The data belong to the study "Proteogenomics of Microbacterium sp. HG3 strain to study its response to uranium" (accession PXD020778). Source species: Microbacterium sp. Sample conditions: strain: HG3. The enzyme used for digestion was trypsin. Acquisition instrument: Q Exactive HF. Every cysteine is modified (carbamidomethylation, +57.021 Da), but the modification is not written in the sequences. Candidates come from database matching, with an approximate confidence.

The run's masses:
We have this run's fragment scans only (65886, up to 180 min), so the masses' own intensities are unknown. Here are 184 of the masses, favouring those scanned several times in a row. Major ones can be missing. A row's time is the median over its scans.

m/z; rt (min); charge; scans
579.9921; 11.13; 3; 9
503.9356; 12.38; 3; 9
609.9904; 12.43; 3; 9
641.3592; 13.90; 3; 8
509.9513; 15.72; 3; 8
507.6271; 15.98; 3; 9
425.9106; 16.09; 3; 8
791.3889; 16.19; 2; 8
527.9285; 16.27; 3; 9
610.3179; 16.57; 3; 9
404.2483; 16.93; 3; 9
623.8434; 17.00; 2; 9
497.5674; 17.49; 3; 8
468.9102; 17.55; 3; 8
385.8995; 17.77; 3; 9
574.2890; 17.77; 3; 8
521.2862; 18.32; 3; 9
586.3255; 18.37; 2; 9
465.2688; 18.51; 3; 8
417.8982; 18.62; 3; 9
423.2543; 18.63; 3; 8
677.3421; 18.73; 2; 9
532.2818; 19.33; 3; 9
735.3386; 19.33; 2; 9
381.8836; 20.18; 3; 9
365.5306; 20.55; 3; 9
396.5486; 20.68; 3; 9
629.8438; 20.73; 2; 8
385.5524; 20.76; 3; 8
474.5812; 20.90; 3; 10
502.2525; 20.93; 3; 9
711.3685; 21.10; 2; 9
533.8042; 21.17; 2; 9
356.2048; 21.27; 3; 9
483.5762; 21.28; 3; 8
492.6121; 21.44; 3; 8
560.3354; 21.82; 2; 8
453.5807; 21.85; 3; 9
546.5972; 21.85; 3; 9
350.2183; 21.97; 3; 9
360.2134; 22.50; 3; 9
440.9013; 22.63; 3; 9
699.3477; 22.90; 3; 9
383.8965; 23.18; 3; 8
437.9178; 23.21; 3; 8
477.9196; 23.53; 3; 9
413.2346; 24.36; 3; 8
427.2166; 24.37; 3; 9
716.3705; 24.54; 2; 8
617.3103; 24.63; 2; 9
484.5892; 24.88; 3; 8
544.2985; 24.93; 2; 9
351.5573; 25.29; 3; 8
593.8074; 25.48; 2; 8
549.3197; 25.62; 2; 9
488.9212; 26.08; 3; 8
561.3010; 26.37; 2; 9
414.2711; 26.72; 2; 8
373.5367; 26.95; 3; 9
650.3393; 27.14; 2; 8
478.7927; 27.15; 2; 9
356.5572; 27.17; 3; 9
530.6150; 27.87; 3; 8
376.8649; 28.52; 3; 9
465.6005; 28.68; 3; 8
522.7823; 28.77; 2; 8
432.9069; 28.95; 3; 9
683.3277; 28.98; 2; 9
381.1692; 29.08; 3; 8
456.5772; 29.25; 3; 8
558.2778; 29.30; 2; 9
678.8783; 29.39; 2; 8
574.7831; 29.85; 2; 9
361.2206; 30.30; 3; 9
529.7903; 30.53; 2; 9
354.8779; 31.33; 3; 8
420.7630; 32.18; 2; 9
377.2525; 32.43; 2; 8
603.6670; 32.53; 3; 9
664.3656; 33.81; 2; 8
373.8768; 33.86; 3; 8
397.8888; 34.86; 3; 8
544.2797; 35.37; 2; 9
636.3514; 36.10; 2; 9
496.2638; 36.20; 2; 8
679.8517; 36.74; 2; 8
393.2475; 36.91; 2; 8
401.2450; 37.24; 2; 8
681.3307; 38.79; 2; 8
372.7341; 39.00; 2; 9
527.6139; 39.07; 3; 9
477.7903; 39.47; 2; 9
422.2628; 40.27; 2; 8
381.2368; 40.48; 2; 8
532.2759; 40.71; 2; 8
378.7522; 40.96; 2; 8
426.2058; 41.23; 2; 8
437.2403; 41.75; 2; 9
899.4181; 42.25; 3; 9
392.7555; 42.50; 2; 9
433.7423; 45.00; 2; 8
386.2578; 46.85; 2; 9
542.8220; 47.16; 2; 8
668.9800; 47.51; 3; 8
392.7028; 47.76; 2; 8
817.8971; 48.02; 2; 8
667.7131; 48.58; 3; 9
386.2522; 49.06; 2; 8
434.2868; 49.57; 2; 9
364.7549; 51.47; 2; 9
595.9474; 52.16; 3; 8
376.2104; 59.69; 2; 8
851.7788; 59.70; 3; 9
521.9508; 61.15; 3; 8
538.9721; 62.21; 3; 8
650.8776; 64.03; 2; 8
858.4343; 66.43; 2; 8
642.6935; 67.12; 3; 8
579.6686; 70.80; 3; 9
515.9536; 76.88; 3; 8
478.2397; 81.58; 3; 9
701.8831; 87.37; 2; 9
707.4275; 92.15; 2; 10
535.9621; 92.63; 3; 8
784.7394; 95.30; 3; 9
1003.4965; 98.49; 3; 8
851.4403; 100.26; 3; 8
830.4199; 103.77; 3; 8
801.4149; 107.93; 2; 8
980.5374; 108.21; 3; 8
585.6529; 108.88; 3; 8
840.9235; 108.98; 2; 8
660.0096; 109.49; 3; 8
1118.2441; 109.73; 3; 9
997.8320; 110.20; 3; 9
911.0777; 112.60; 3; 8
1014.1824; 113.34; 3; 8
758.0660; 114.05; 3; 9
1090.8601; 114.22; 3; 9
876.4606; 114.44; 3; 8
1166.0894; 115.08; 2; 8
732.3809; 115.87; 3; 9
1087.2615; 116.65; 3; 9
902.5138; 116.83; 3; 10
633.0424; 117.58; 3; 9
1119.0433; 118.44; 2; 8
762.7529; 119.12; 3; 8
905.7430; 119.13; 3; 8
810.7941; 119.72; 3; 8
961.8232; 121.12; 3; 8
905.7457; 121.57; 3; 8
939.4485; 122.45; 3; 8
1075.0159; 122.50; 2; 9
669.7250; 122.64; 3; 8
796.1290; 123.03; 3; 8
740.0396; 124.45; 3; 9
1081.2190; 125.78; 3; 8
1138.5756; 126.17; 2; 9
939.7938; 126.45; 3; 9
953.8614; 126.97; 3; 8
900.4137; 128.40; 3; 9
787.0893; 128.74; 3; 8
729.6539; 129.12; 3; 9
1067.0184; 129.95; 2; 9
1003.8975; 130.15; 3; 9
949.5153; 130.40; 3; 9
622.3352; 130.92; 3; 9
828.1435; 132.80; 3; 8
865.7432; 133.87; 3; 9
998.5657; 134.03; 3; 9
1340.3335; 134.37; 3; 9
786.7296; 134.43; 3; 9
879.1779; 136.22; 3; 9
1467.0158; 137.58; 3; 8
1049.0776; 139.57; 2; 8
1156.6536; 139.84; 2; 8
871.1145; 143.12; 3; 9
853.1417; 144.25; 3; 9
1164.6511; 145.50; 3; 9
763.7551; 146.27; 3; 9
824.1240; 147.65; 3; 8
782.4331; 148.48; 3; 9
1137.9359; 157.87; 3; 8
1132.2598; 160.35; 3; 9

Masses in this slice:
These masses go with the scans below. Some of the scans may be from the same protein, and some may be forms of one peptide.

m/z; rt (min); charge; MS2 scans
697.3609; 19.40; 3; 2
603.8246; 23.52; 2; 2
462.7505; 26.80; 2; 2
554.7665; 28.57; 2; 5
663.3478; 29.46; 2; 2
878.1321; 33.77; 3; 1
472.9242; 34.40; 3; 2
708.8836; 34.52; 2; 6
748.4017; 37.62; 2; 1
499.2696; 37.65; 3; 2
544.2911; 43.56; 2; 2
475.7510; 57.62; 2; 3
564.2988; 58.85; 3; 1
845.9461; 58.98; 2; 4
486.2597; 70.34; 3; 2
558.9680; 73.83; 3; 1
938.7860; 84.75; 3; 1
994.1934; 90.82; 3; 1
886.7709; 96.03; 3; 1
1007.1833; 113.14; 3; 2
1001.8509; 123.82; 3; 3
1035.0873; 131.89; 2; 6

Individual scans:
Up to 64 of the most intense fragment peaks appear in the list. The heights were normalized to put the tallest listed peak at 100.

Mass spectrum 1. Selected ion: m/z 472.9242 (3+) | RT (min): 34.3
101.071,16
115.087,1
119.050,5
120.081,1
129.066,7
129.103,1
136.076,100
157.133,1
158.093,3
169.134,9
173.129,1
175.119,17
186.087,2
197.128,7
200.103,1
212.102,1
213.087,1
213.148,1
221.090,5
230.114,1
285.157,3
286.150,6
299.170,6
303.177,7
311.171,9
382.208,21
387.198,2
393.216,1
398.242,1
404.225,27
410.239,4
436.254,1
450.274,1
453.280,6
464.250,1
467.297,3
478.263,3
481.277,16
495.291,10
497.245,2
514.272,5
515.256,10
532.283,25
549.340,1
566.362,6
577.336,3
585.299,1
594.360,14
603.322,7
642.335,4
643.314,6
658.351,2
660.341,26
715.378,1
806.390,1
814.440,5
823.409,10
Explained peaks: 175.119 -> y1+ +R | 303.177 -> y2+ +Q | 404.225 -> y3+ +T | 532.283 -> y4+ +Q | 603.322 -> y5+ +A | 660.341 -> y6+ +G | 823.409 -> y7+ +Y | 197.128 -> b2+ +VP | 410.239 -> b4+ +VN | 481.277 -> b5+ +A | 594.360 -> b6+ +L | 814.440 -> b8+ +YG | 158.093 -> y1-NH3+ | 286.150 -> y2-NH3+ | 387.198 -> y3-NH3+ | 514.272 -> y4-H2O+ | 515.256 -> y4-NH3+ | 642.335 -> y6-H2O+ | 643.314 -> y6-NH3+ | 393.216 -> b4-NH3+ | 464.250 -> b5-NH3+ | 577.336 -> b6-NH3+ | 169.134 -> a2+ | 453.280 -> a5+ | 566.362 -> a6+ | 129.066 -> internal GA | 186.087 -> internal NA | 200.103 -> internal AQ | 212.102 -> internal QT-H2O | 221.090 -> internal YG | 230.114 -> internal QT | 285.157 -> internal VNA | 299.170 -> internal NAL | 311.171 -> internal PVN | 382.208 -> internal PVNA | 398.242 -> internal VNAL | 495.291 -> internal PVNAL | 658.351 -> internal PVNALY | 101.071 -> imm Q | 136.076 -> imm Y
Putative IDs:
- VPVNALYGAQTQR (prob. 99%)
Source protein: Fumarate hydratase class II (fumC, A0AAD3X3T4, Microbacterium maritypicum)

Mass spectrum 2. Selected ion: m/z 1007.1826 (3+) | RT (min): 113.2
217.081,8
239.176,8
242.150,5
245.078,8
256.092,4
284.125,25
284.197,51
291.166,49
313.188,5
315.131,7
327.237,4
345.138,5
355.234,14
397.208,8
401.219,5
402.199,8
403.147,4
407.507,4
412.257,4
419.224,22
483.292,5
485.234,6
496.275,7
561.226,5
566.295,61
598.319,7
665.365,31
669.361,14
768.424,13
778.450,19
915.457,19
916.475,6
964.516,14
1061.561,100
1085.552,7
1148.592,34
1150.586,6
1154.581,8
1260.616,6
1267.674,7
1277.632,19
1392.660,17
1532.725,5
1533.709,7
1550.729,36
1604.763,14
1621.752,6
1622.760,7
Explained peaks: 291.166 -> y3+ +SGK | 419.224 -> y4+ +Q | 566.295 -> y5+ +F | 665.365 -> y6+ +V | 778.450 -> y7+ +I | 964.516 -> y9+ +GE | 1061.561 -> y10+ +P | 1148.592 -> y11+ +S | 1277.632 -> y12+ +E | 1392.660 -> y13+ +D | 1550.729 -> y15+ +GT | 1621.752 -> y16+ +A | 284.197 -> b3+ +ALV | 355.234 -> b4+ +A | 412.257 -> b5+ +G | 483.292 -> b6+ +A | 598.319 -> b7+ +D | 669.361 -> b8+ +A | 768.424 -> b9+ +V | 915.457 -> b10+ +M[+15.9949] | 1085.552 -> b12+ +LG | 401.219 -> y4-H2O+ | 402.199 -> y4-NH3+ | 1260.616 -> y12-NH3+ | 1532.725 -> y15-H2O+ | 1533.709 -> y15-NH3+ | 1154.581 -> b13-H2O+ | 1267.674 -> b14-H2O+ | 327.237 -> a4+ | 217.081 -> internal TD | 242.150 -> internal LAG | 245.078 -> internal DE | 284.125 -> internal PGE | 315.131 -> internal AGAD | 345.138 -> internal AGTD | 397.208 -> internal PGEI | 403.147 -> internal GTDE | 496.275 -> internal PGEIV | 1622.760 -> y16+ isotope
Putative IDs:
- ALVAGADAVM[+15.9949]LGSLLAGTDESPGEIVFQSGK (prob. 99%)
Source protein: IMP dehydrogenase (guaB, A0ACD4B9H0, Microbacterium maritypicum)

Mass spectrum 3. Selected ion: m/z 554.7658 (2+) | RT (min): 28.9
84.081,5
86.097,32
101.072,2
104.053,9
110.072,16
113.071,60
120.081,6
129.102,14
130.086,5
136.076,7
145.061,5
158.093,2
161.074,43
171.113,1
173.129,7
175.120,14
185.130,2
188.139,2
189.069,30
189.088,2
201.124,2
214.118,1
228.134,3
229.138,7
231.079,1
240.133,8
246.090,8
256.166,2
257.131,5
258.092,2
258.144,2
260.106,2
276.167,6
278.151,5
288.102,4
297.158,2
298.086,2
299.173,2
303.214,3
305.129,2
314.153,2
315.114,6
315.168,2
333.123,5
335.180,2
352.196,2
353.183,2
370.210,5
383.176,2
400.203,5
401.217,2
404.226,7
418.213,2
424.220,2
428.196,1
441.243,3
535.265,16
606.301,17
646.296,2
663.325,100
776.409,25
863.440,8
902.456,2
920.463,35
Explained peaks: 175.120 -> y1+ +R | 276.167 -> y2+ +T | 404.226 -> y3+ +Q | 535.265 -> y4+ +M | 606.301 -> y5+ +A | 663.325 -> y6+ +G | 776.409 -> y7+ +L | 863.440 -> y8+ +S | 920.463 -> y9+ +G | 189.069 -> b2+ +GM | 246.090 -> b3+ +G | 333.123 -> b4+ +S | 158.093 -> y1-NH3+ | 646.296 -> y6-NH3+ | 902.456 -> y9-H2O+ | 315.114 -> b4-H2O+ | 428.196 -> b5-H2O+ | 161.074 -> a2+ | 305.129 -> a4+ | 145.061 -> internal GS | 171.113 -> internal LG | 173.129 -> internal SL-CO | 201.124 -> internal SL | 240.133 -> internal GSL-H2O | 258.144 -> internal GSL | 260.106 -> internal MQ | 315.168 -> internal GSLG | 86.097 -> imm L/I | 101.072 -> imm Q | 104.053 -> imm M
Putative IDs:
- GMGSLGAMQTR (prob. 99%)
Source protein: IMP dehydrogenase (guaB, A0ACD4B9H0, Microbacterium maritypicum)

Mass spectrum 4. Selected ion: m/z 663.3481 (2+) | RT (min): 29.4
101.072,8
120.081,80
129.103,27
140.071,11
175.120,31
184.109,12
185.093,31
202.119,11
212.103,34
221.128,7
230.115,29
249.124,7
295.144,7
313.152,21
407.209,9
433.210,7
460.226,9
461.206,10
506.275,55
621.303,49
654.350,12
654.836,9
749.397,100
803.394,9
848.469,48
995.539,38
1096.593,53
Explained peaks: 175.120 -> y1+ +R | 407.209 -> y3+ +MT | 506.275 -> y4+ +V | 621.303 -> y5+ +D | 749.397 -> y6+ +K | 848.469 -> y7+ +V | 995.539 -> y8+ +F | 1096.593 -> y9+ +T | 230.115 -> b2+ +QT | 212.103 -> b2-H2O+ | 313.152 -> b3-H2O+ | 460.226 -> b4-H2O+ | 461.206 -> b4-NH3+ | 803.394 -> b7-NH3+ | 101.072 -> a1+ | 202.119 -> a2+ | 654.350 -> prec-H2O++ | 654.836 -> prec-NH3++ | 221.128 -> internal TF-CO | 249.124 -> internal TF | 120.081 -> imm F
Putative IDs:
- QTTFVKDVMTR (prob. 99%)
Source protein: IMP dehydrogenase (guaB, A0ACD4B9H0, Microbacterium maritypicum)

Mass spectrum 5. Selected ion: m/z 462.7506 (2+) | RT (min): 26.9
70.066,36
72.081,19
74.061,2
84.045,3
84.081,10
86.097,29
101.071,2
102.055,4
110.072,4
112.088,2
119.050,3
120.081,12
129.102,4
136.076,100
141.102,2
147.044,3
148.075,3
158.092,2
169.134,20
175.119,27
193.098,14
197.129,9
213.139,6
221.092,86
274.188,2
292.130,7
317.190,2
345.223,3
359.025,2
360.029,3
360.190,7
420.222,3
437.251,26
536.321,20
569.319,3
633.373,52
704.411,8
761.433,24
Explained peaks: 175.119 -> y1+ +R | 274.188 -> y2+ +V | 437.251 -> y3+ +Y | 536.321 -> y4+ +V | 633.373 -> y5+ +P | 317.190 -> y5++ | 704.411 -> y6+ +A | 761.433 -> y7+ +G | 221.092 -> b2+ +YG | 292.130 -> b3+ +A | 158.092 -> y1-NH3+ | 420.222 -> y3-NH3+ | 193.098 -> a2+ | 169.134 -> internal PV-CO | 197.129 -> internal PV | 360.190 -> internal PVY | 70.066 -> imm P | 72.081 -> imm V | 112.088 -> imm R-NH3 | 136.076 -> imm Y
Putative IDs:
- YGAPVYVR (prob. 99%)
Source protein: 4-hydroxy-3-methylbut-2-enyl diphosphate reductase (ispH, A0AAJ5SHI0, Microbacterium maritypicum)

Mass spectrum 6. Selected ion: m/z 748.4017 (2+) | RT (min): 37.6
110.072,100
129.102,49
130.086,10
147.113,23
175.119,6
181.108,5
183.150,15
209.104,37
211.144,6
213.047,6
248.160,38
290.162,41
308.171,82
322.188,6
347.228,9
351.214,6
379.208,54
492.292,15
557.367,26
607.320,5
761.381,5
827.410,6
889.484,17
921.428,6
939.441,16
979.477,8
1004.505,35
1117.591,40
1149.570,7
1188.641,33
Explained peaks: 147.113 -> y1+ +K | 248.160 -> y2+ +T | 347.228 -> y3+ +V | 557.367 -> y5+ +PL | 889.484 -> y8+ +ATC | 1004.505 -> y9+ +D | 1117.591 -> y10+ +I | 1188.641 -> y11+ +A | 308.171 -> b3+ +GLH | 379.208 -> b4+ +A | 492.292 -> b5+ +I | 607.320 -> b6+ +D | 939.441 -> b9+ +ATC | 1149.570 -> b11+ +PL | 129.102 -> y1-H2O+ | 130.086 -> y1-NH3+ | 290.162 -> b3-H2O+ | 921.428 -> b9-H2O+ | 351.214 -> a4+ | 181.108 -> internal HA-CO | 183.150 -> internal PL-CO | 209.104 -> internal HA | 211.144 -> internal PL | 322.188 -> internal LHA | 110.072 -> imm H
Putative IDs:
- GLHAIDATCPLVTK (prob. 99%)
Source protein: 4-hydroxy-3-methylbut-2-enyl diphosphate reductase (ispH, A0AAJ5SHI0, Microbacterium maritypicum)

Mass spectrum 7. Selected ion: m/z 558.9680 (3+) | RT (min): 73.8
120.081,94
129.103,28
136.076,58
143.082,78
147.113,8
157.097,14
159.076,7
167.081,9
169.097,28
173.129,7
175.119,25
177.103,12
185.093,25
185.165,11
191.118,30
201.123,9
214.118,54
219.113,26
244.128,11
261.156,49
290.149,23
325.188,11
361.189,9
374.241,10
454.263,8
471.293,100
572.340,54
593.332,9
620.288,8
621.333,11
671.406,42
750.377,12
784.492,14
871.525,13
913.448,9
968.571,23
Explained peaks: 147.113 -> y1+ +K | 261.156 -> y2+ +N | 374.241 -> y3+ +L | 471.293 -> y4+ +P | 572.340 -> y5+ +T | 671.406 -> y6+ +V | 784.492 -> y7+ +I | 871.525 -> y8+ +S | 968.571 -> y9+ +P | 143.082 -> b2+ +AA | 214.118 -> b3+ +A | 361.189 -> b4+ +F | 620.288 -> b7+ +AGM | 129.103 -> y1-H2O+ | 244.128 -> y2-NH3+ | 454.263 -> y4-NH3+ | 157.097 -> internal SP-CO | 167.081 -> internal SP-H2O | 173.129 -> internal SI-CO | 185.093 -> internal SP | 191.118 -> internal AF-CO | 201.123 -> internal SI | 219.113 -> internal AF | 290.149 -> internal AAF | 325.188 -> internal PLN | 120.081 -> imm F
Putative IDs:
- AAAFAGMSPSIVTPLNK (prob. 99%)
Source protein: Fumarate hydratase class II (fumC, A0AAD3X3T4, Microbacterium maritypicum)

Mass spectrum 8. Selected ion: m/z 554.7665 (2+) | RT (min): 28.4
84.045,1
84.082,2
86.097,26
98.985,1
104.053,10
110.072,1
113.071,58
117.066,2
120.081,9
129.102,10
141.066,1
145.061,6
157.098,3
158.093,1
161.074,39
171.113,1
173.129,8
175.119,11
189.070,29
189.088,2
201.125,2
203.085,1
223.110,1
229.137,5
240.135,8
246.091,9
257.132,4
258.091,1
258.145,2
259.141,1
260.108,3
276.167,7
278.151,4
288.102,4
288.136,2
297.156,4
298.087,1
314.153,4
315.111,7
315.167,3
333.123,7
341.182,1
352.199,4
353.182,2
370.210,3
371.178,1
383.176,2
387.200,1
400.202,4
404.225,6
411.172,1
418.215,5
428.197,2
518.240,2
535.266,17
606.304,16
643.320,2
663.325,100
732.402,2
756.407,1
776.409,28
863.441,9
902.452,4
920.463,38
The same precursor as scan 3. Shared peaks include that scan's y2+, y3+, y4+, y5+, y6+, y7+, y8+ and y9+.
Explained peaks: 175.119 -> y1+ +R | 276.167 -> y2+ +T | 404.225 -> y3+ +Q | 535.266 -> y4+ +M | 606.304 -> y5+ +A | 663.325 -> y6+ +G | 776.409 -> y7+ +L | 863.441 -> y8+ +S | 920.463 -> y9+ +G | 189.070 -> b2+ +GM | 246.091 -> b3+ +G | 333.123 -> b4+ +S | 158.093 -> y1-NH3+ | 259.141 -> y2-NH3+ | 387.200 -> y3-NH3+ | 518.240 -> y4-NH3+ | 902.452 -> y9-H2O+ | 315.111 -> b4-H2O+ | 428.197 -> b5-H2O+ | 161.074 -> a2+ | 117.066 -> internal GS-CO | 145.061 -> internal GS | 171.113 -> internal LG | 173.129 -> internal SL-CO | 201.125 -> internal SL | 203.085 -> internal AM | 240.135 -> internal GSL-H2O | 258.145 -> internal GSL | 260.108 -> internal MQ | 315.167 -> internal GSLG | 84.045 -> imm Q-NH3 | 86.097 -> imm L/I | 104.053 -> imm M
Putative IDs:
- GMGSLGAMQTR (prob. 99%)
Source protein: IMP dehydrogenase (guaB, A0ACD4B9H0, Microbacterium maritypicum)

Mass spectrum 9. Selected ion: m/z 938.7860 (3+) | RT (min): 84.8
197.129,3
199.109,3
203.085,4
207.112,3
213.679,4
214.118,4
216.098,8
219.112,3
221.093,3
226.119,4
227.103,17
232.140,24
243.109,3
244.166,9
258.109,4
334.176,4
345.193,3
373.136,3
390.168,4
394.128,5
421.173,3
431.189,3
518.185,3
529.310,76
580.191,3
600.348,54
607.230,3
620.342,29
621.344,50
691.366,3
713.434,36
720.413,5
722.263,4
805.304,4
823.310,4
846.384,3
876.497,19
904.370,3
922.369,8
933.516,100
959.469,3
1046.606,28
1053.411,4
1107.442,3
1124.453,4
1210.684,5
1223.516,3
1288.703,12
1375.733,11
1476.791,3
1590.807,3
Explained peaks: 232.140 -> y2+ +GR | 529.310 -> y5+ +PTV | 600.348 -> y6+ +A | 713.434 -> y7+ +L | 876.497 -> y8+ +Y | 933.516 -> y9+ +G | 1046.606 -> y10+ +I | 1288.703 -> y13+ +GGQ | 1375.733 -> y14+ +S | 1476.791 -> y15+ +T | 1590.807 -> y16+ +N | 421.173 -> b4+ | 607.230 -> b6+ +DA | 722.263 -> b7+ +D | 823.310 -> b8+ +T | 922.369 -> b9+ +V | 1053.411 -> b10+ +M | 1124.453 -> b11+ +A | 1223.516 -> b12+ +V | 518.185 -> b5-H2O+ | 805.304 -> b8-H2O+ | 904.370 -> b9-H2O+ | 199.109 -> internal PT | 203.085 -> internal MA | 214.118 -> internal VN | 216.098 -> internal NT | 221.093 -> internal GY | 243.109 -> internal GGQ | 334.176 -> internal IGY | 394.128 -> internal YDD
Putative IDs:
- AAYDDADTVMAVNTSGGQIGYLAPTVGR via the M+1 peak (prob. 90%)

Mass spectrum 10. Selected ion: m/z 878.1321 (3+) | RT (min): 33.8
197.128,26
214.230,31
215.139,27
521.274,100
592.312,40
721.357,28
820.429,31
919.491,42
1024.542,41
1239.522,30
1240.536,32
Explained peaks: 521.274 -> y4+ | 592.312 -> y5+ +A | 721.357 -> y6+ +E | 820.429 -> y7+ +V | 919.491 -> y8+ +V | 215.139 -> b2+ +IT | 1024.542 -> b10+ | 197.128 -> b2-H2O+
Putative IDs:
- ITSAGLKESHPHDVQIVVEAPNYK (prob. 90%)
Source protein: IMP dehydrogenase (guaB, A0ACD4B9H0, Microbacterium maritypicum)

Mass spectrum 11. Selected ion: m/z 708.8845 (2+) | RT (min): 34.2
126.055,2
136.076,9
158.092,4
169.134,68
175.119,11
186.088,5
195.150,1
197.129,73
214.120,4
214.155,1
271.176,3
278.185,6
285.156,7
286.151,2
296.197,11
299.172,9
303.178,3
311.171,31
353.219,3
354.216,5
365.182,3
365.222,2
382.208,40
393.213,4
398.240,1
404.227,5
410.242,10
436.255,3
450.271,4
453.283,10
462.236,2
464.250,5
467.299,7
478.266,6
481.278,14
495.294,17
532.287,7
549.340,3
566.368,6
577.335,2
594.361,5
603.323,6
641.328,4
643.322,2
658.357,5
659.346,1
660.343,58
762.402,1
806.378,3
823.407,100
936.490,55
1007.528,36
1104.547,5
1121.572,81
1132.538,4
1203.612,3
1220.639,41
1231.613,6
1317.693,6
The same neutral mass as scan 1, in a different charge state and at about the same time. Recurring here: that scan's b6+, y1+, y2+, y3+, y4+, y5+, y6+ and y7+.
Explained peaks: 175.119 -> y1+ +R | 303.178 -> y2+ +Q | 404.227 -> y3+ +T | 532.287 -> y4+ +Q | 603.323 -> y5+ +A | 660.343 -> y6+ +G | 823.407 -> y7+ +Y | 936.490 -> y8+ +L | 1007.528 -> y9+ +A | 1121.572 -> y10+ +N | 1220.639 -> y11+ +V | 1317.693 -> y12+ +P | 659.346 -> y12++ | 197.129 -> b2+ +VP | 296.197 -> b3+ +V | 410.242 -> b4+ +N | 481.278 -> b5+ +A | 594.361 -> b6+ +L | 158.092 -> y1-NH3+ | 286.151 -> y2-NH3+ | 643.322 -> y6-NH3+ | 806.378 -> y7-NH3+ | 1104.547 -> y10-NH3+ | 1203.612 -> y11-NH3+ | 278.185 -> b3-H2O+ | 393.213 -> b4-NH3+ | 464.250 -> b5-NH3+ | 577.335 -> b6-NH3+ | 169.134 -> a2+ | 453.283 -> a5+ | 566.368 -> a6+ | 186.088 -> internal NA | 214.120 -> internal VN | 285.156 -> internal VNA | 299.172 -> internal NAL | 311.171 -> internal PVN | 382.208 -> internal PVNA | 398.240 -> internal VNAL | 462.236 -> internal NALY | 495.294 -> internal PVNAL | 658.357 -> internal PVNALY | 136.076 -> imm Y
Putative IDs:
- VPVNALYGAQTQR (prob. 99%)
Source protein: Fumarate hydratase class II (fumC, A0AAD3X3T4, Microbacterium maritypicum)

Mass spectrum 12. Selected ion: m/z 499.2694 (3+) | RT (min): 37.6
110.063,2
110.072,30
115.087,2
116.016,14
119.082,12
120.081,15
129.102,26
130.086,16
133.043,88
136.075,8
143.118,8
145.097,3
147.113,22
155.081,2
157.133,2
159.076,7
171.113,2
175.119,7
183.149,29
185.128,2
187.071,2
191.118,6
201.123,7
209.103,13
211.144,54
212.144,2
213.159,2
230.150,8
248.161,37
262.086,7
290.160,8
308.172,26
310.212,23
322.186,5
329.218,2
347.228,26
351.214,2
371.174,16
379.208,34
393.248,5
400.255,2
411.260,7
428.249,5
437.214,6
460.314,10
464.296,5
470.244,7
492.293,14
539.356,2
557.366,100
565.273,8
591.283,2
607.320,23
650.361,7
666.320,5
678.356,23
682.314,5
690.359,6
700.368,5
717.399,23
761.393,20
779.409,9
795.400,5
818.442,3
The same neutral mass as scan 6, at another charge and at about the same time. Recurring here: that scan's b3+, b4+, b5+, b6+, y1+, y2+, y3+ and y5+.
Explained peaks: 147.113 -> y1+ +K | 248.161 -> y2+ +T | 347.228 -> y3+ +V | 460.314 -> y4+ +L | 557.366 -> y5+ +P | 717.399 -> y6+ +C | 818.442 -> y7+ +T | 171.113 -> b2+ +GL | 308.172 -> b3+ +H | 379.208 -> b4+ +A | 492.293 -> b5+ +I | 607.320 -> b6+ +D | 678.356 -> b7+ +A | 779.409 -> b8+ +T | 129.102 -> y1-H2O+ | 130.086 -> y1-NH3+ | 230.150 -> y2-H2O+ | 329.218 -> y3-H2O+ | 539.356 -> y5-H2O+ | 700.368 -> y6-NH3+ | 290.160 -> b3-H2O+ | 761.393 -> b8-H2O+ | 143.118 -> a2+ | 351.214 -> a4+ | 464.296 -> a5+ | 650.361 -> a7+ | 157.133 -> internal AI-CO | 159.076 -> internal DA-CO | 183.149 -> internal PL-CO | 185.128 -> internal AI | 187.071 -> internal DA | 201.123 -> internal VT | 209.103 -> internal HA | 211.144 -> internal PL | 213.159 -> internal LV | 262.086 -> internal TC | 310.212 -> internal PLV | 322.186 -> internal LHA | 371.174 -> internal CPL | 411.260 -> internal PLVT | 437.214 -> internal HAID | 470.244 -> internal CPLV | 110.072 -> imm H | 133.043 -> imm C(cam)
Putative IDs:
- GLHAIDATCPLVTK (prob. 99%)
Source protein: 4-hydroxy-3-methylbut-2-enyl diphosphate reductase (ispH, A0AAJ5SHI0, Microbacterium maritypicum)

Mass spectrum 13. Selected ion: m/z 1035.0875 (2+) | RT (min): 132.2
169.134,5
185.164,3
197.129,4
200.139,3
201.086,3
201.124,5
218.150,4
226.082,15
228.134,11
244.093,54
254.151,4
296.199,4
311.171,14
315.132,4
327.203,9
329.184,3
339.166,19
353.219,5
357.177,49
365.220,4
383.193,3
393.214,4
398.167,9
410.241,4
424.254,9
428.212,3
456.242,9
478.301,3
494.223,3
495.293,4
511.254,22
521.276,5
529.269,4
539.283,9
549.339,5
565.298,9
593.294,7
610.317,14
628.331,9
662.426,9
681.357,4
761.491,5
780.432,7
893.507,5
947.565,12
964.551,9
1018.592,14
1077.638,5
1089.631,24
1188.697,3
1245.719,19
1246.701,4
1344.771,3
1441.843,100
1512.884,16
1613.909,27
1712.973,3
Explained peaks: 218.150 -> y2+ +AK | 365.220 -> y3+ +F | 478.301 -> y4+ +L | 549.339 -> y5+ +A | 662.426 -> y6+ +I | 761.491 -> y7+ +V | 947.565 -> y9+ +GE | 1018.592 -> y10+ +A | 1089.631 -> y11+ +A | 1188.697 -> y12+ +V | 1245.719 -> y13+ +G | 1441.843 -> y15+ +PV | 1512.884 -> y16+ +A | 244.093 -> b2+ +EN | 357.177 -> b3+ +L | 456.242 -> b4+ +V | 628.331 -> b6+ +TA | 200.139 -> y2-H2O+ | 201.124 -> y2-NH3+ | 226.082 -> b2-H2O+ | 339.166 -> b3-H2O+ | 539.283 -> b5-H2O+ | 610.317 -> b6-H2O+ | 329.184 -> a3+ | 169.134 -> internal PV-CO | 197.129 -> internal PV | 228.134 -> internal NL | 254.151 -> internal PVG | 327.203 -> internal NLV | 353.219 -> internal PVGV | 424.254 -> internal PVGVA | 495.293 -> internal PVGVAA
Putative IDs:
- ENLVTAPVGVAAGEVIALFAK (prob. 99%)
Source protein: IMP dehydrogenase (guaB, A0ACD4B9H0, Microbacterium maritypicum)

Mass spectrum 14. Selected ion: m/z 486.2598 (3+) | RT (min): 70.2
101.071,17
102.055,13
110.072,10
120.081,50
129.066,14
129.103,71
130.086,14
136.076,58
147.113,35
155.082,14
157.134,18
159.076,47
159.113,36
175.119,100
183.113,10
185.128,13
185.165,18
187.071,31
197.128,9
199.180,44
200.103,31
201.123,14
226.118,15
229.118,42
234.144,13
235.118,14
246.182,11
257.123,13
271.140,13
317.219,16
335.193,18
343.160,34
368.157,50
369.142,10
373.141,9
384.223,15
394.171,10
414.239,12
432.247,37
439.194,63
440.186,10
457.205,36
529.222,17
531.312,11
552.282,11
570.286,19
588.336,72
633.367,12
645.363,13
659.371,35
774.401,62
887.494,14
Explained peaks: 147.113 -> y1+ +K | 246.182 -> y2+ +V | 317.219 -> y3+ +A | 159.113 -> y3++ | 432.247 -> y4+ +D | 531.312 -> y5+ +V | 588.336 -> y6+ +G | 659.371 -> y7+ +A | 774.401 -> y8+ +D | 187.071 -> b2+ +EG | 457.205 -> b5+ +AQA | 570.286 -> b6+ +L | 129.103 -> y1-H2O+ | 130.086 -> y1-NH3+ | 414.239 -> y4-H2O+ | 368.157 -> b4-H2O+ | 369.142 -> b4-NH3+ | 439.194 -> b5-H2O+ | 552.282 -> b6-H2O+ | 102.055 -> a1+ | 159.076 -> a2+ | 129.066 -> internal GA | 157.134 -> internal AL-CO | 185.128 -> internal AL | 200.103 -> internal AQ | 201.123 -> internal ID-CO | 229.118 -> internal ID | 257.123 -> internal GAQ | 271.140 -> internal AQA | 343.160 -> internal DAGV | 384.223 -> internal AQAL | 101.071 -> imm Q
Putative IDs:
- EGAQALIDAGVDAVK (prob. 99%)
Source protein: IMP dehydrogenase (guaB, A0ACD4B9H0, Microbacterium maritypicum)

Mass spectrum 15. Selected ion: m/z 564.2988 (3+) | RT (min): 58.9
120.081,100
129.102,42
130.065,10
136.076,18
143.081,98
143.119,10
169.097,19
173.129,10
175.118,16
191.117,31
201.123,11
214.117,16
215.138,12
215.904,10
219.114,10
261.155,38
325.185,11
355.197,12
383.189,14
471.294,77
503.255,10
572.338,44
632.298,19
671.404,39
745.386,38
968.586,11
Compared with scan 7, this peptide measures about 15.99 Da heavier. Shared peaks include that scan's b2+, b3+, y2+, y4+, y5+, y6+ and y9+.
Explained peaks: 261.155 -> y2+ +NK | 471.294 -> y4+ +PL | 572.338 -> y5+ +T | 671.404 -> y6+ +V | 968.586 -> y9+ +PSI | 143.081 -> b2+ +AA | 214.117 -> b3+ +A | 129.102 -> y1-H2O+ | 173.129 -> internal SI-CO | 191.117 -> internal AF-CO | 201.123 -> internal SI | 219.114 -> internal AF | 325.185 -> internal PLN | 120.081 -> imm F
Putative IDs:
- AAAFAGM[+15.9949]SPSIVTPLNK (prob. 80%)
- AASFAGMSPSIVTPLNK (prob. 10%)
Source protein: Fumarate hydratase class II (fumC, A0AAD3X3T4, Microbacterium maritypicum), if the peptide is right

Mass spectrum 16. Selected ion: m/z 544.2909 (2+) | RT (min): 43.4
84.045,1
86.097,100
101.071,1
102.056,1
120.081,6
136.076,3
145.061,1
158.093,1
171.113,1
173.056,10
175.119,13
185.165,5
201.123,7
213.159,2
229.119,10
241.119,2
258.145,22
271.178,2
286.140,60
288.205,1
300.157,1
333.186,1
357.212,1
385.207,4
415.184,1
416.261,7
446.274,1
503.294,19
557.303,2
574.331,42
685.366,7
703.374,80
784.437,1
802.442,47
Explained peaks: 175.119 -> y1+ +R | 288.205 -> y2+ +L | 416.261 -> y4+ +GA | 503.294 -> y5+ +S | 574.331 -> y6+ +A | 703.374 -> y7+ +E | 802.442 -> y8+ +V | 173.056 -> b2+ +DG | 286.140 -> b3+ +L | 385.207 -> b4+ +V | 158.093 -> y1-NH3+ | 271.178 -> y2-NH3+ | 557.303 -> y6-NH3+ | 685.366 -> y7-H2O+ | 784.437 -> y8-H2O+ | 145.061 -> a2+ | 258.145 -> a3+ | 357.212 -> a4+ | 171.113 -> internal GL | 185.165 -> internal LV-CO | 201.123 -> internal VE-CO | 213.159 -> internal LV | 229.119 -> internal VE | 300.157 -> internal VEA | 84.045 -> imm E-H2O | 86.097 -> imm L/I | 102.056 -> imm E
Putative IDs:
- DGLVEASGALR (prob. 99%)
Source protein: Fumarate hydratase class II (fumC, A0AAD3X3T4, Microbacterium maritypicum)

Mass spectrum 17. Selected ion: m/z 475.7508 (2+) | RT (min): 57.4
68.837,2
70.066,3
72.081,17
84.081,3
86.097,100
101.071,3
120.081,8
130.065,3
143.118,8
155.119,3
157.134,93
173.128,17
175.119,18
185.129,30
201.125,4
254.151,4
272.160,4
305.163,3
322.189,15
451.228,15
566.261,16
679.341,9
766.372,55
Explained peaks: 175.119 -> y1+ +R | 322.189 -> y2+ +F | 451.228 -> y3+ +E | 566.261 -> y4+ +D | 679.341 -> y5+ +L | 766.372 -> y6+ +S | 185.129 -> b2+ +AL | 272.160 -> b3+ +S | 305.163 -> y2-NH3+ | 254.151 -> b3-H2O+ | 157.134 -> a2+ | 173.128 -> internal LS-CO | 201.125 -> internal LS | 86.097 -> imm L/I | 120.081 -> imm F
Putative IDs:
- ALSLDEFR (prob. 99%)

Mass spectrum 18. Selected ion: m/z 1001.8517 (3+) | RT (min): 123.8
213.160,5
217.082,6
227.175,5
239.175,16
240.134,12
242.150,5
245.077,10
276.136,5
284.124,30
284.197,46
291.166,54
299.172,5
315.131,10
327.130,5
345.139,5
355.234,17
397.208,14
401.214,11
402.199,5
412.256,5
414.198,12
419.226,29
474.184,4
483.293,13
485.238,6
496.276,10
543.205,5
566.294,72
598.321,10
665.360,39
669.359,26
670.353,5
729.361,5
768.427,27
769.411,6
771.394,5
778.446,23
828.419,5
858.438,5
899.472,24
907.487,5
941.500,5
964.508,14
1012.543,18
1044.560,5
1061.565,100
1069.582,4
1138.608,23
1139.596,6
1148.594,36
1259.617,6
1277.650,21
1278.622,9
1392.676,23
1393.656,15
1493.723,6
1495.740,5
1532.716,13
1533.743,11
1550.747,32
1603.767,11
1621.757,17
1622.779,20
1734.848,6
Compared with scan 2, the neutral mass is about 15.99 Da lighter. The peaks in common include scan 2's y7+, y9+, y10+, y11+, y12+, y13+, y15+ and y16+. Shifted by that mass: that scan's b10+ to 899.472, b12+ to 1069.582.
Explained peaks: 291.166 -> y3+ +SGK | 419.226 -> y4+ +Q | 566.294 -> y5+ +F | 665.360 -> y6+ +V | 778.446 -> y7+ +I | 907.487 -> y8+ +E | 964.508 -> y9+ +G | 1061.565 -> y10+ +P | 1148.594 -> y11+ +S | 1277.650 -> y12+ +E | 1392.676 -> y13+ +D | 1493.723 -> y14+ +T | 1550.747 -> y15+ +G | 1621.757 -> y16+ +A | 1734.848 -> y17+ +L | 284.197 -> b3+ +ALV | 355.234 -> b4+ +A | 412.256 -> b5+ +G | 483.293 -> b6+ +A | 598.321 -> b7+ +D | 669.359 -> b8+ +A | 768.427 -> b9+ +V | 899.472 -> b10+ +M | 1012.543 -> b11+ +L | 1069.582 -> b12+ +G | 401.214 -> y4-H2O+ | 402.199 -> y4-NH3+ | 1259.617 -> y12-H2O+ | 1532.716 -> y15-H2O+ | 1603.767 -> y16-H2O+ | 1138.608 -> b13-H2O+ | 213.160 -> internal LV | 217.082 -> internal TD | 227.175 -> internal LL | 242.150 -> internal LAG | 245.077 -> internal DE | 276.136 -> internal FQ | 284.124 -> internal PGE | 299.172 -> internal VAGA | 315.131 -> internal AGAD | 345.139 -> internal AGTD | 397.208 -> internal PGEI | 496.276 -> internal PGEIV
Putative IDs:
- ALVAGADAVMLGSLLAGTDESPGEIVFQSGK (prob. 99%)
Source protein: IMP dehydrogenase (guaB, A0ACD4B9H0, Microbacterium maritypicum)

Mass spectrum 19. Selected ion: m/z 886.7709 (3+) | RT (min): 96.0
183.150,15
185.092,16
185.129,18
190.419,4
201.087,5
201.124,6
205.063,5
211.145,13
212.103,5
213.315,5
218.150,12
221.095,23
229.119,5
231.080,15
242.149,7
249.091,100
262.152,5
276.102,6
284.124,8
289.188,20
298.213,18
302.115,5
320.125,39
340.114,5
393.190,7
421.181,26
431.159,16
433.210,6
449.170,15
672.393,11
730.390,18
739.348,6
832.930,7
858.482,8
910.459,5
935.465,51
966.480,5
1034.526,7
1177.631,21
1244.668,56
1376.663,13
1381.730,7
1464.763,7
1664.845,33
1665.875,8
Explained peaks: 218.150 -> y2+ +AK | 289.188 -> y3+ +A | 739.348 -> y7+ | 935.465 -> y9+ +PV | 1034.526 -> y10+ +V | 1244.668 -> y12+ +PI | 1381.730 -> y13+ +H | 1664.845 -> y16+ +PGE | 832.930 -> y16++ | 249.091 -> b2+ +M[+15.9949]T | 320.125 -> b3+ +A | 449.170 -> b4+ +E | 201.124 -> y2-NH3+ | 185.092 -> b2-CH4SO+ | 231.080 -> b2-H2O+ | 302.115 -> b3-H2O+ | 431.159 -> b4-H2O+ | 221.095 -> a2+ | 183.150 -> internal LP-CO | 201.087 -> internal AE | 211.145 -> internal LP | 229.119 -> internal DL | 284.124 -> internal PGE | 421.181 -> internal PGEH | 433.210 -> internal GFDL
Putative IDs:
- M[+15.9949]TAEGFDLLPGEHPIVPVMFGDAAK (prob. 90%)
Source protein: 2-amino-3-ketobutyrate coenzyme A ligase (kbl, A0AAD3X5W5, Microbacterium maritypicum)

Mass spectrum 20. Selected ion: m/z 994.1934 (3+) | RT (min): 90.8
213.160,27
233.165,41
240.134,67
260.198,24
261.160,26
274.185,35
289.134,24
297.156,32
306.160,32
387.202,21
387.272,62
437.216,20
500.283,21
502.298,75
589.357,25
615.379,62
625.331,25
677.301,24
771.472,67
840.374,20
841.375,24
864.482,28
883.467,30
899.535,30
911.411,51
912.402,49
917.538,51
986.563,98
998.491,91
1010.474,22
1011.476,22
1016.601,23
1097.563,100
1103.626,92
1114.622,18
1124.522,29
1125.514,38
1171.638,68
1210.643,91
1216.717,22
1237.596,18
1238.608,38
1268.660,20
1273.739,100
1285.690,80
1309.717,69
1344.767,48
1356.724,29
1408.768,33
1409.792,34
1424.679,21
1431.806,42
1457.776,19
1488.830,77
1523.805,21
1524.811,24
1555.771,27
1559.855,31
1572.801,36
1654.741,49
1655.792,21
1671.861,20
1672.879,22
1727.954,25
Explained peaks: 274.185 -> y2+ +VR | 387.272 -> y3+ +L | 502.298 -> y4+ +D | 615.379 -> y5+ +I | 771.472 -> y7+ +GV | 899.535 -> y8+ +Q | 986.563 -> y9+ +S | 1114.622 -> y10+ +Q | 1171.638 -> y11+ +G | 1285.690 -> y12+ +N | 1356.724 -> y13+ +A | 1457.776 -> y14+ +T | 1572.801 -> y15+ +D | 1671.861 -> y16+ +V | 883.467 -> b9+ | 998.491 -> b10+ +D | 1097.563 -> b11+ +V | 1210.643 -> b12+ +L | 1309.717 -> b13+ +V | 1408.768 -> b14+ +V | 1523.805 -> b15+ +D | 1268.660 -> y12-NH3+ | 1555.771 -> y15-NH3+ | 213.160 -> internal VL | 1524.811 -> b15+ isotope | 1672.879 -> y16+ isotope
Putative IDs:
- AEALRDAGVDVLVVDTANGQSQGVIDLVR (prob. 99%)
Source protein: IMP dehydrogenase (guaB, A0ACD4B9H0, Microbacterium maritypicum)
Looks chimeric with: FLPAAGSAGLSVTQVTEVLK, 2+, precursor 994.56. Ions: 260.198 -> y2+ | 261.160 -> b2+ | 500.283 -> b5+ | 589.357 -> y5+ | 1016.601 -> y9+ | 1103.626 -> y10+ | 1216.717 -> y11+ | 1273.739 -> y12+ | 1344.767 -> y13+ | 1431.806 -> y14+ | 1488.830 -> y15+ | 1559.855 -> y16+ | 1727.954 -> y18+

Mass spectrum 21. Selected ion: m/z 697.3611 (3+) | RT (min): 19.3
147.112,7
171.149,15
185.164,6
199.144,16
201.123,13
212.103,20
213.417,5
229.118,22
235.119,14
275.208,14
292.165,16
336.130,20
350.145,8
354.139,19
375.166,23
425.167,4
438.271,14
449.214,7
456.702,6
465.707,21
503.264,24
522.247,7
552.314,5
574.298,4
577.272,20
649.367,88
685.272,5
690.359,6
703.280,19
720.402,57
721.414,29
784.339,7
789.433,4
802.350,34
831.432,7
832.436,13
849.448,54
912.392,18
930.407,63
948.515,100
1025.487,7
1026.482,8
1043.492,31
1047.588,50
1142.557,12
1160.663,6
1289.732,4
Explained peaks: 147.112 -> y1+ +K | 275.208 -> y2+ +K | 438.271 -> y3+ +Y | 552.314 -> y4+ +N | 649.367 -> y5+ +P | 720.402 -> y6+ +A | 849.448 -> y7+ +E | 948.515 -> y8+ +V | 1047.588 -> y9+ +V | 1160.663 -> y10+ +I | 354.139 -> b3+ +ESH | 703.280 -> b6+ +PHD | 802.350 -> b7+ +V | 930.407 -> b8+ +Q | 465.707 -> b8++ | 1043.492 -> b9+ +I | 522.247 -> b9++ | 1142.557 -> b10+ +V | 831.432 -> y7-H2O+ | 336.130 -> b3-H2O+ | 685.272 -> b6-H2O+ | 784.339 -> b7-H2O+ | 912.392 -> b8-H2O+ | 456.702 -> b8-H2O++ | 1025.487 -> b9-H2O+ | 171.149 -> internal VV-CO | 199.144 -> internal VV | 201.123 -> internal VE-CO | 212.103 -> internal PN | 229.118 -> internal VE | 235.119 -> internal HP | 292.165 -> internal YK | 350.145 -> internal PHD | 375.166 -> internal PNY | 449.214 -> internal PHDV | 503.264 -> internal PNYK | 577.272 -> internal PHDVQ | 690.359 -> internal PHDVQI | 1026.482 -> b9-H2O+ isotope
Putative IDs:
- ESHPHDVQIVVEAPNYKK (prob. 99%)
Source protein: IMP dehydrogenase (guaB, A0ACD4B9H0, Microbacterium maritypicum)

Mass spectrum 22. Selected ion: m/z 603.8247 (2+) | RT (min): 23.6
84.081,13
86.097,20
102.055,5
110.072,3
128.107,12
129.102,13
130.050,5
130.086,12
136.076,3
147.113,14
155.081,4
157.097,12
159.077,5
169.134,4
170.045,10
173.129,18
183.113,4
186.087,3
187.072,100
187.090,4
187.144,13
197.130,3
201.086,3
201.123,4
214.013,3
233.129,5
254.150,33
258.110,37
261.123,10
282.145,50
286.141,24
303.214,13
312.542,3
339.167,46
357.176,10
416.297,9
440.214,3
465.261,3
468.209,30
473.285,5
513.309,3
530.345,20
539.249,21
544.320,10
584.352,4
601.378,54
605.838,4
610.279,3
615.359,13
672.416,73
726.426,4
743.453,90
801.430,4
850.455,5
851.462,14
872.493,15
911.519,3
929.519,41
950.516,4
Explained peaks: 147.113 -> y1+ +K | 187.072 -> b2+ +AN[+0.9840] | 258.110 -> b3+ +A | 357.176 -> b4+ +V | 129.102 -> y1-H2O+ | 130.086 -> y1-NH3+ | 170.045 -> b2-NH3+ | 339.167 -> b4-H2O+ | 159.077 -> a2+ | 286.141 -> internal N[+0.9840]AV | 84.081 -> imm K-NH3 | 86.097 -> imm L/I
Putative IDs:
- AN[+0.9840]AVLDVFQTK (prob. 25%)
- other (prob. 75%)
Source protein: Nucleotide-binding protein NS220_04415 (NS220_04415, A0A147EZG3, Microbacterium testaceum), if the peptide is right

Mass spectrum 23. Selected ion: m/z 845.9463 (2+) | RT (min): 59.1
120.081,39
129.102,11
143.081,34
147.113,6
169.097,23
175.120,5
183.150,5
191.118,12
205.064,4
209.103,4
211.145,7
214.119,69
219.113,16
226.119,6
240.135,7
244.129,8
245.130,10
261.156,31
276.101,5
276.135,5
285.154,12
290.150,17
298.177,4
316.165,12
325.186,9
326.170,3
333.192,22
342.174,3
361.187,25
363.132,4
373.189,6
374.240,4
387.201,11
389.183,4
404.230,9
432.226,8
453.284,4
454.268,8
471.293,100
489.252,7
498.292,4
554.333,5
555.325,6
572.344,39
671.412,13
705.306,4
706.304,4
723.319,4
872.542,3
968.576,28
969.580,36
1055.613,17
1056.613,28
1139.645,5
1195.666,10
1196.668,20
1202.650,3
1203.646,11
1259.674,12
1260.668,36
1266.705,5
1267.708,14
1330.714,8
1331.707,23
Relative to scan 7, the neutral mass is about 16.00 Da heavier. The peaks in common include scan 7's b4+, y1+, y2+, y3+, y4+, y5+, y6+ and y9+.
Explained peaks: 147.113 -> y1+ +K | 261.156 -> y2+ +N | 374.240 -> y3+ +L | 471.293 -> y4+ +P | 572.344 -> y5+ +T | 671.412 -> y6+ +V | 968.576 -> y9+ +PSI | 1055.613 -> y10+ +S | 1202.650 -> y11+ +M[+15.9949] | 1259.674 -> y12+ +G | 1330.714 -> y13+ +A | 143.081 -> b2+ +AA | 214.119 -> b3+ +A | 361.187 -> b4+ +F | 432.226 -> b5+ +A | 489.252 -> b6+ +G | 723.319 -> b8+ +M[+15.9949]S | 129.102 -> y1-H2O+ | 244.129 -> y2-NH3+ | 453.284 -> y4-H2O+ | 454.268 -> y4-NH3+ | 554.333 -> y5-H2O+ | 555.325 -> y5-NH3+ | 1195.666 -> y12-CH4SO+ | 1266.705 -> y13-CH4SO+ | 705.306 -> b8-H2O+ | 333.192 -> a4+ | 404.230 -> a5+ | 183.150 -> internal PL-CO | 191.118 -> internal AF-CO | 205.064 -> internal GM[+15.9949] | 211.145 -> internal PL | 219.113 -> internal AF | 276.101 -> internal AGM[+15.9949] | 276.135 -> internal FAG | 290.150 -> internal AAF | 298.177 -> internal PSI | 325.186 -> internal PLN | 363.132 -> internal AGM[+15.9949]S | 498.292 -> internal PSIVT | 120.081 -> imm F
Putative IDs:
- AAAFAGM[+15.9949]SPSIVTPLNK (prob. 99%)
Source protein: Fumarate hydratase class II (fumC, A0AAD3X3T4, Microbacterium maritypicum)

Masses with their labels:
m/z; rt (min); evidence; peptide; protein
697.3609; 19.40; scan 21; ESHPHDVQIVVEAPNYKK; guaB
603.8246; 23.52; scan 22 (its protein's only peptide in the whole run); AN[+0.9840]AVLDVFQTK (only a guess); Nucleotide-binding protein NS220_04415 (A0A147EZG3), if the peptide is right (rests on one peptide)
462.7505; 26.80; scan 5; YGAPVYVR; ispH
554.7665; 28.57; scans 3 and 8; GMGSLGAMQTR; guaB
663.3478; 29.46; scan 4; QTTFVKDVMTR; guaB
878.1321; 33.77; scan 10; ITSAGLKESHPHDVQIVVEAPNYK; guaB
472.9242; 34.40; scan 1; VPVNALYGAQTQR; fumC
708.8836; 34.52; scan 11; VPVNALYGAQTQR; fumC
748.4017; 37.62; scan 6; GLHAIDATCPLVTK; ispH
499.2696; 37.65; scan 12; GLHAIDATCPLVTK; ispH
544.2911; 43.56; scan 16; DGLVEASGALR; fumC
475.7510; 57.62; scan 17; ALSLDEFR; -
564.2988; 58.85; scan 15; AAAFAGM[+15.9949]SPSIVTPLNK (uncertain); fumC, if the peptide is right
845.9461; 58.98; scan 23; AAAFAGM[+15.9949]SPSIVTPLNK; fumC
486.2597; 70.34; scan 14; EGAQALIDAGVDAVK; guaB
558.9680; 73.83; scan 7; AAAFAGMSPSIVTPLNK; fumC
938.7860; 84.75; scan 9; AAYDDADTVMAVNTSGGQIGYLAPTVGR via the M+1 peak; -
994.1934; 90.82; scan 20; AEALRDAGVDVLVVDTANGQSQGVIDLVR; guaB
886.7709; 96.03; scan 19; M[+15.9949]TAEGFDLLPGEHPIVPVMFGDAAK; kbl
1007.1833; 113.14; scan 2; ALVAGADAVM[+15.9949]LGSLLAGTDESPGEIVFQSGK; guaB
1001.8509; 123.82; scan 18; ALVAGADAVMLGSLLAGTDESPGEIVFQSGK; guaB
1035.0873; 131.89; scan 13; ENLVTAPVGVAAGEVIALFAK; guaB

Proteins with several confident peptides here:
- Scans 1, 7, 11, 16 and 23: 3 peptides of Fumarate hydratase class II (fumC, A0AAD3X3T4, Microbacterium maritypicum). These scans cover residues 18-30, 268-278 and 394-410 of its 464 residues. Scan 15 may belong here too.
- Scans 2, 3, 4, 8, 10, 13, 14, 18, 20 and 21: 8 peptides of IMP dehydrogenase (guaB, A0ACD4B9H0, Microbacterium maritypicum). These scans cover residues 151-182, 239-267, 289-303, 357-387, 394-404 and 476-500 of its 500 residues.
- Scans 5, 6 and 12: 2 peptides of 4-hydroxy-3-methylbut-2-enyl diphosphate reductase (ispH, A0AAJ5SHI0, Microbacterium maritypicum). These scans cover residues 60-67 and 119-132 of its 359 residues.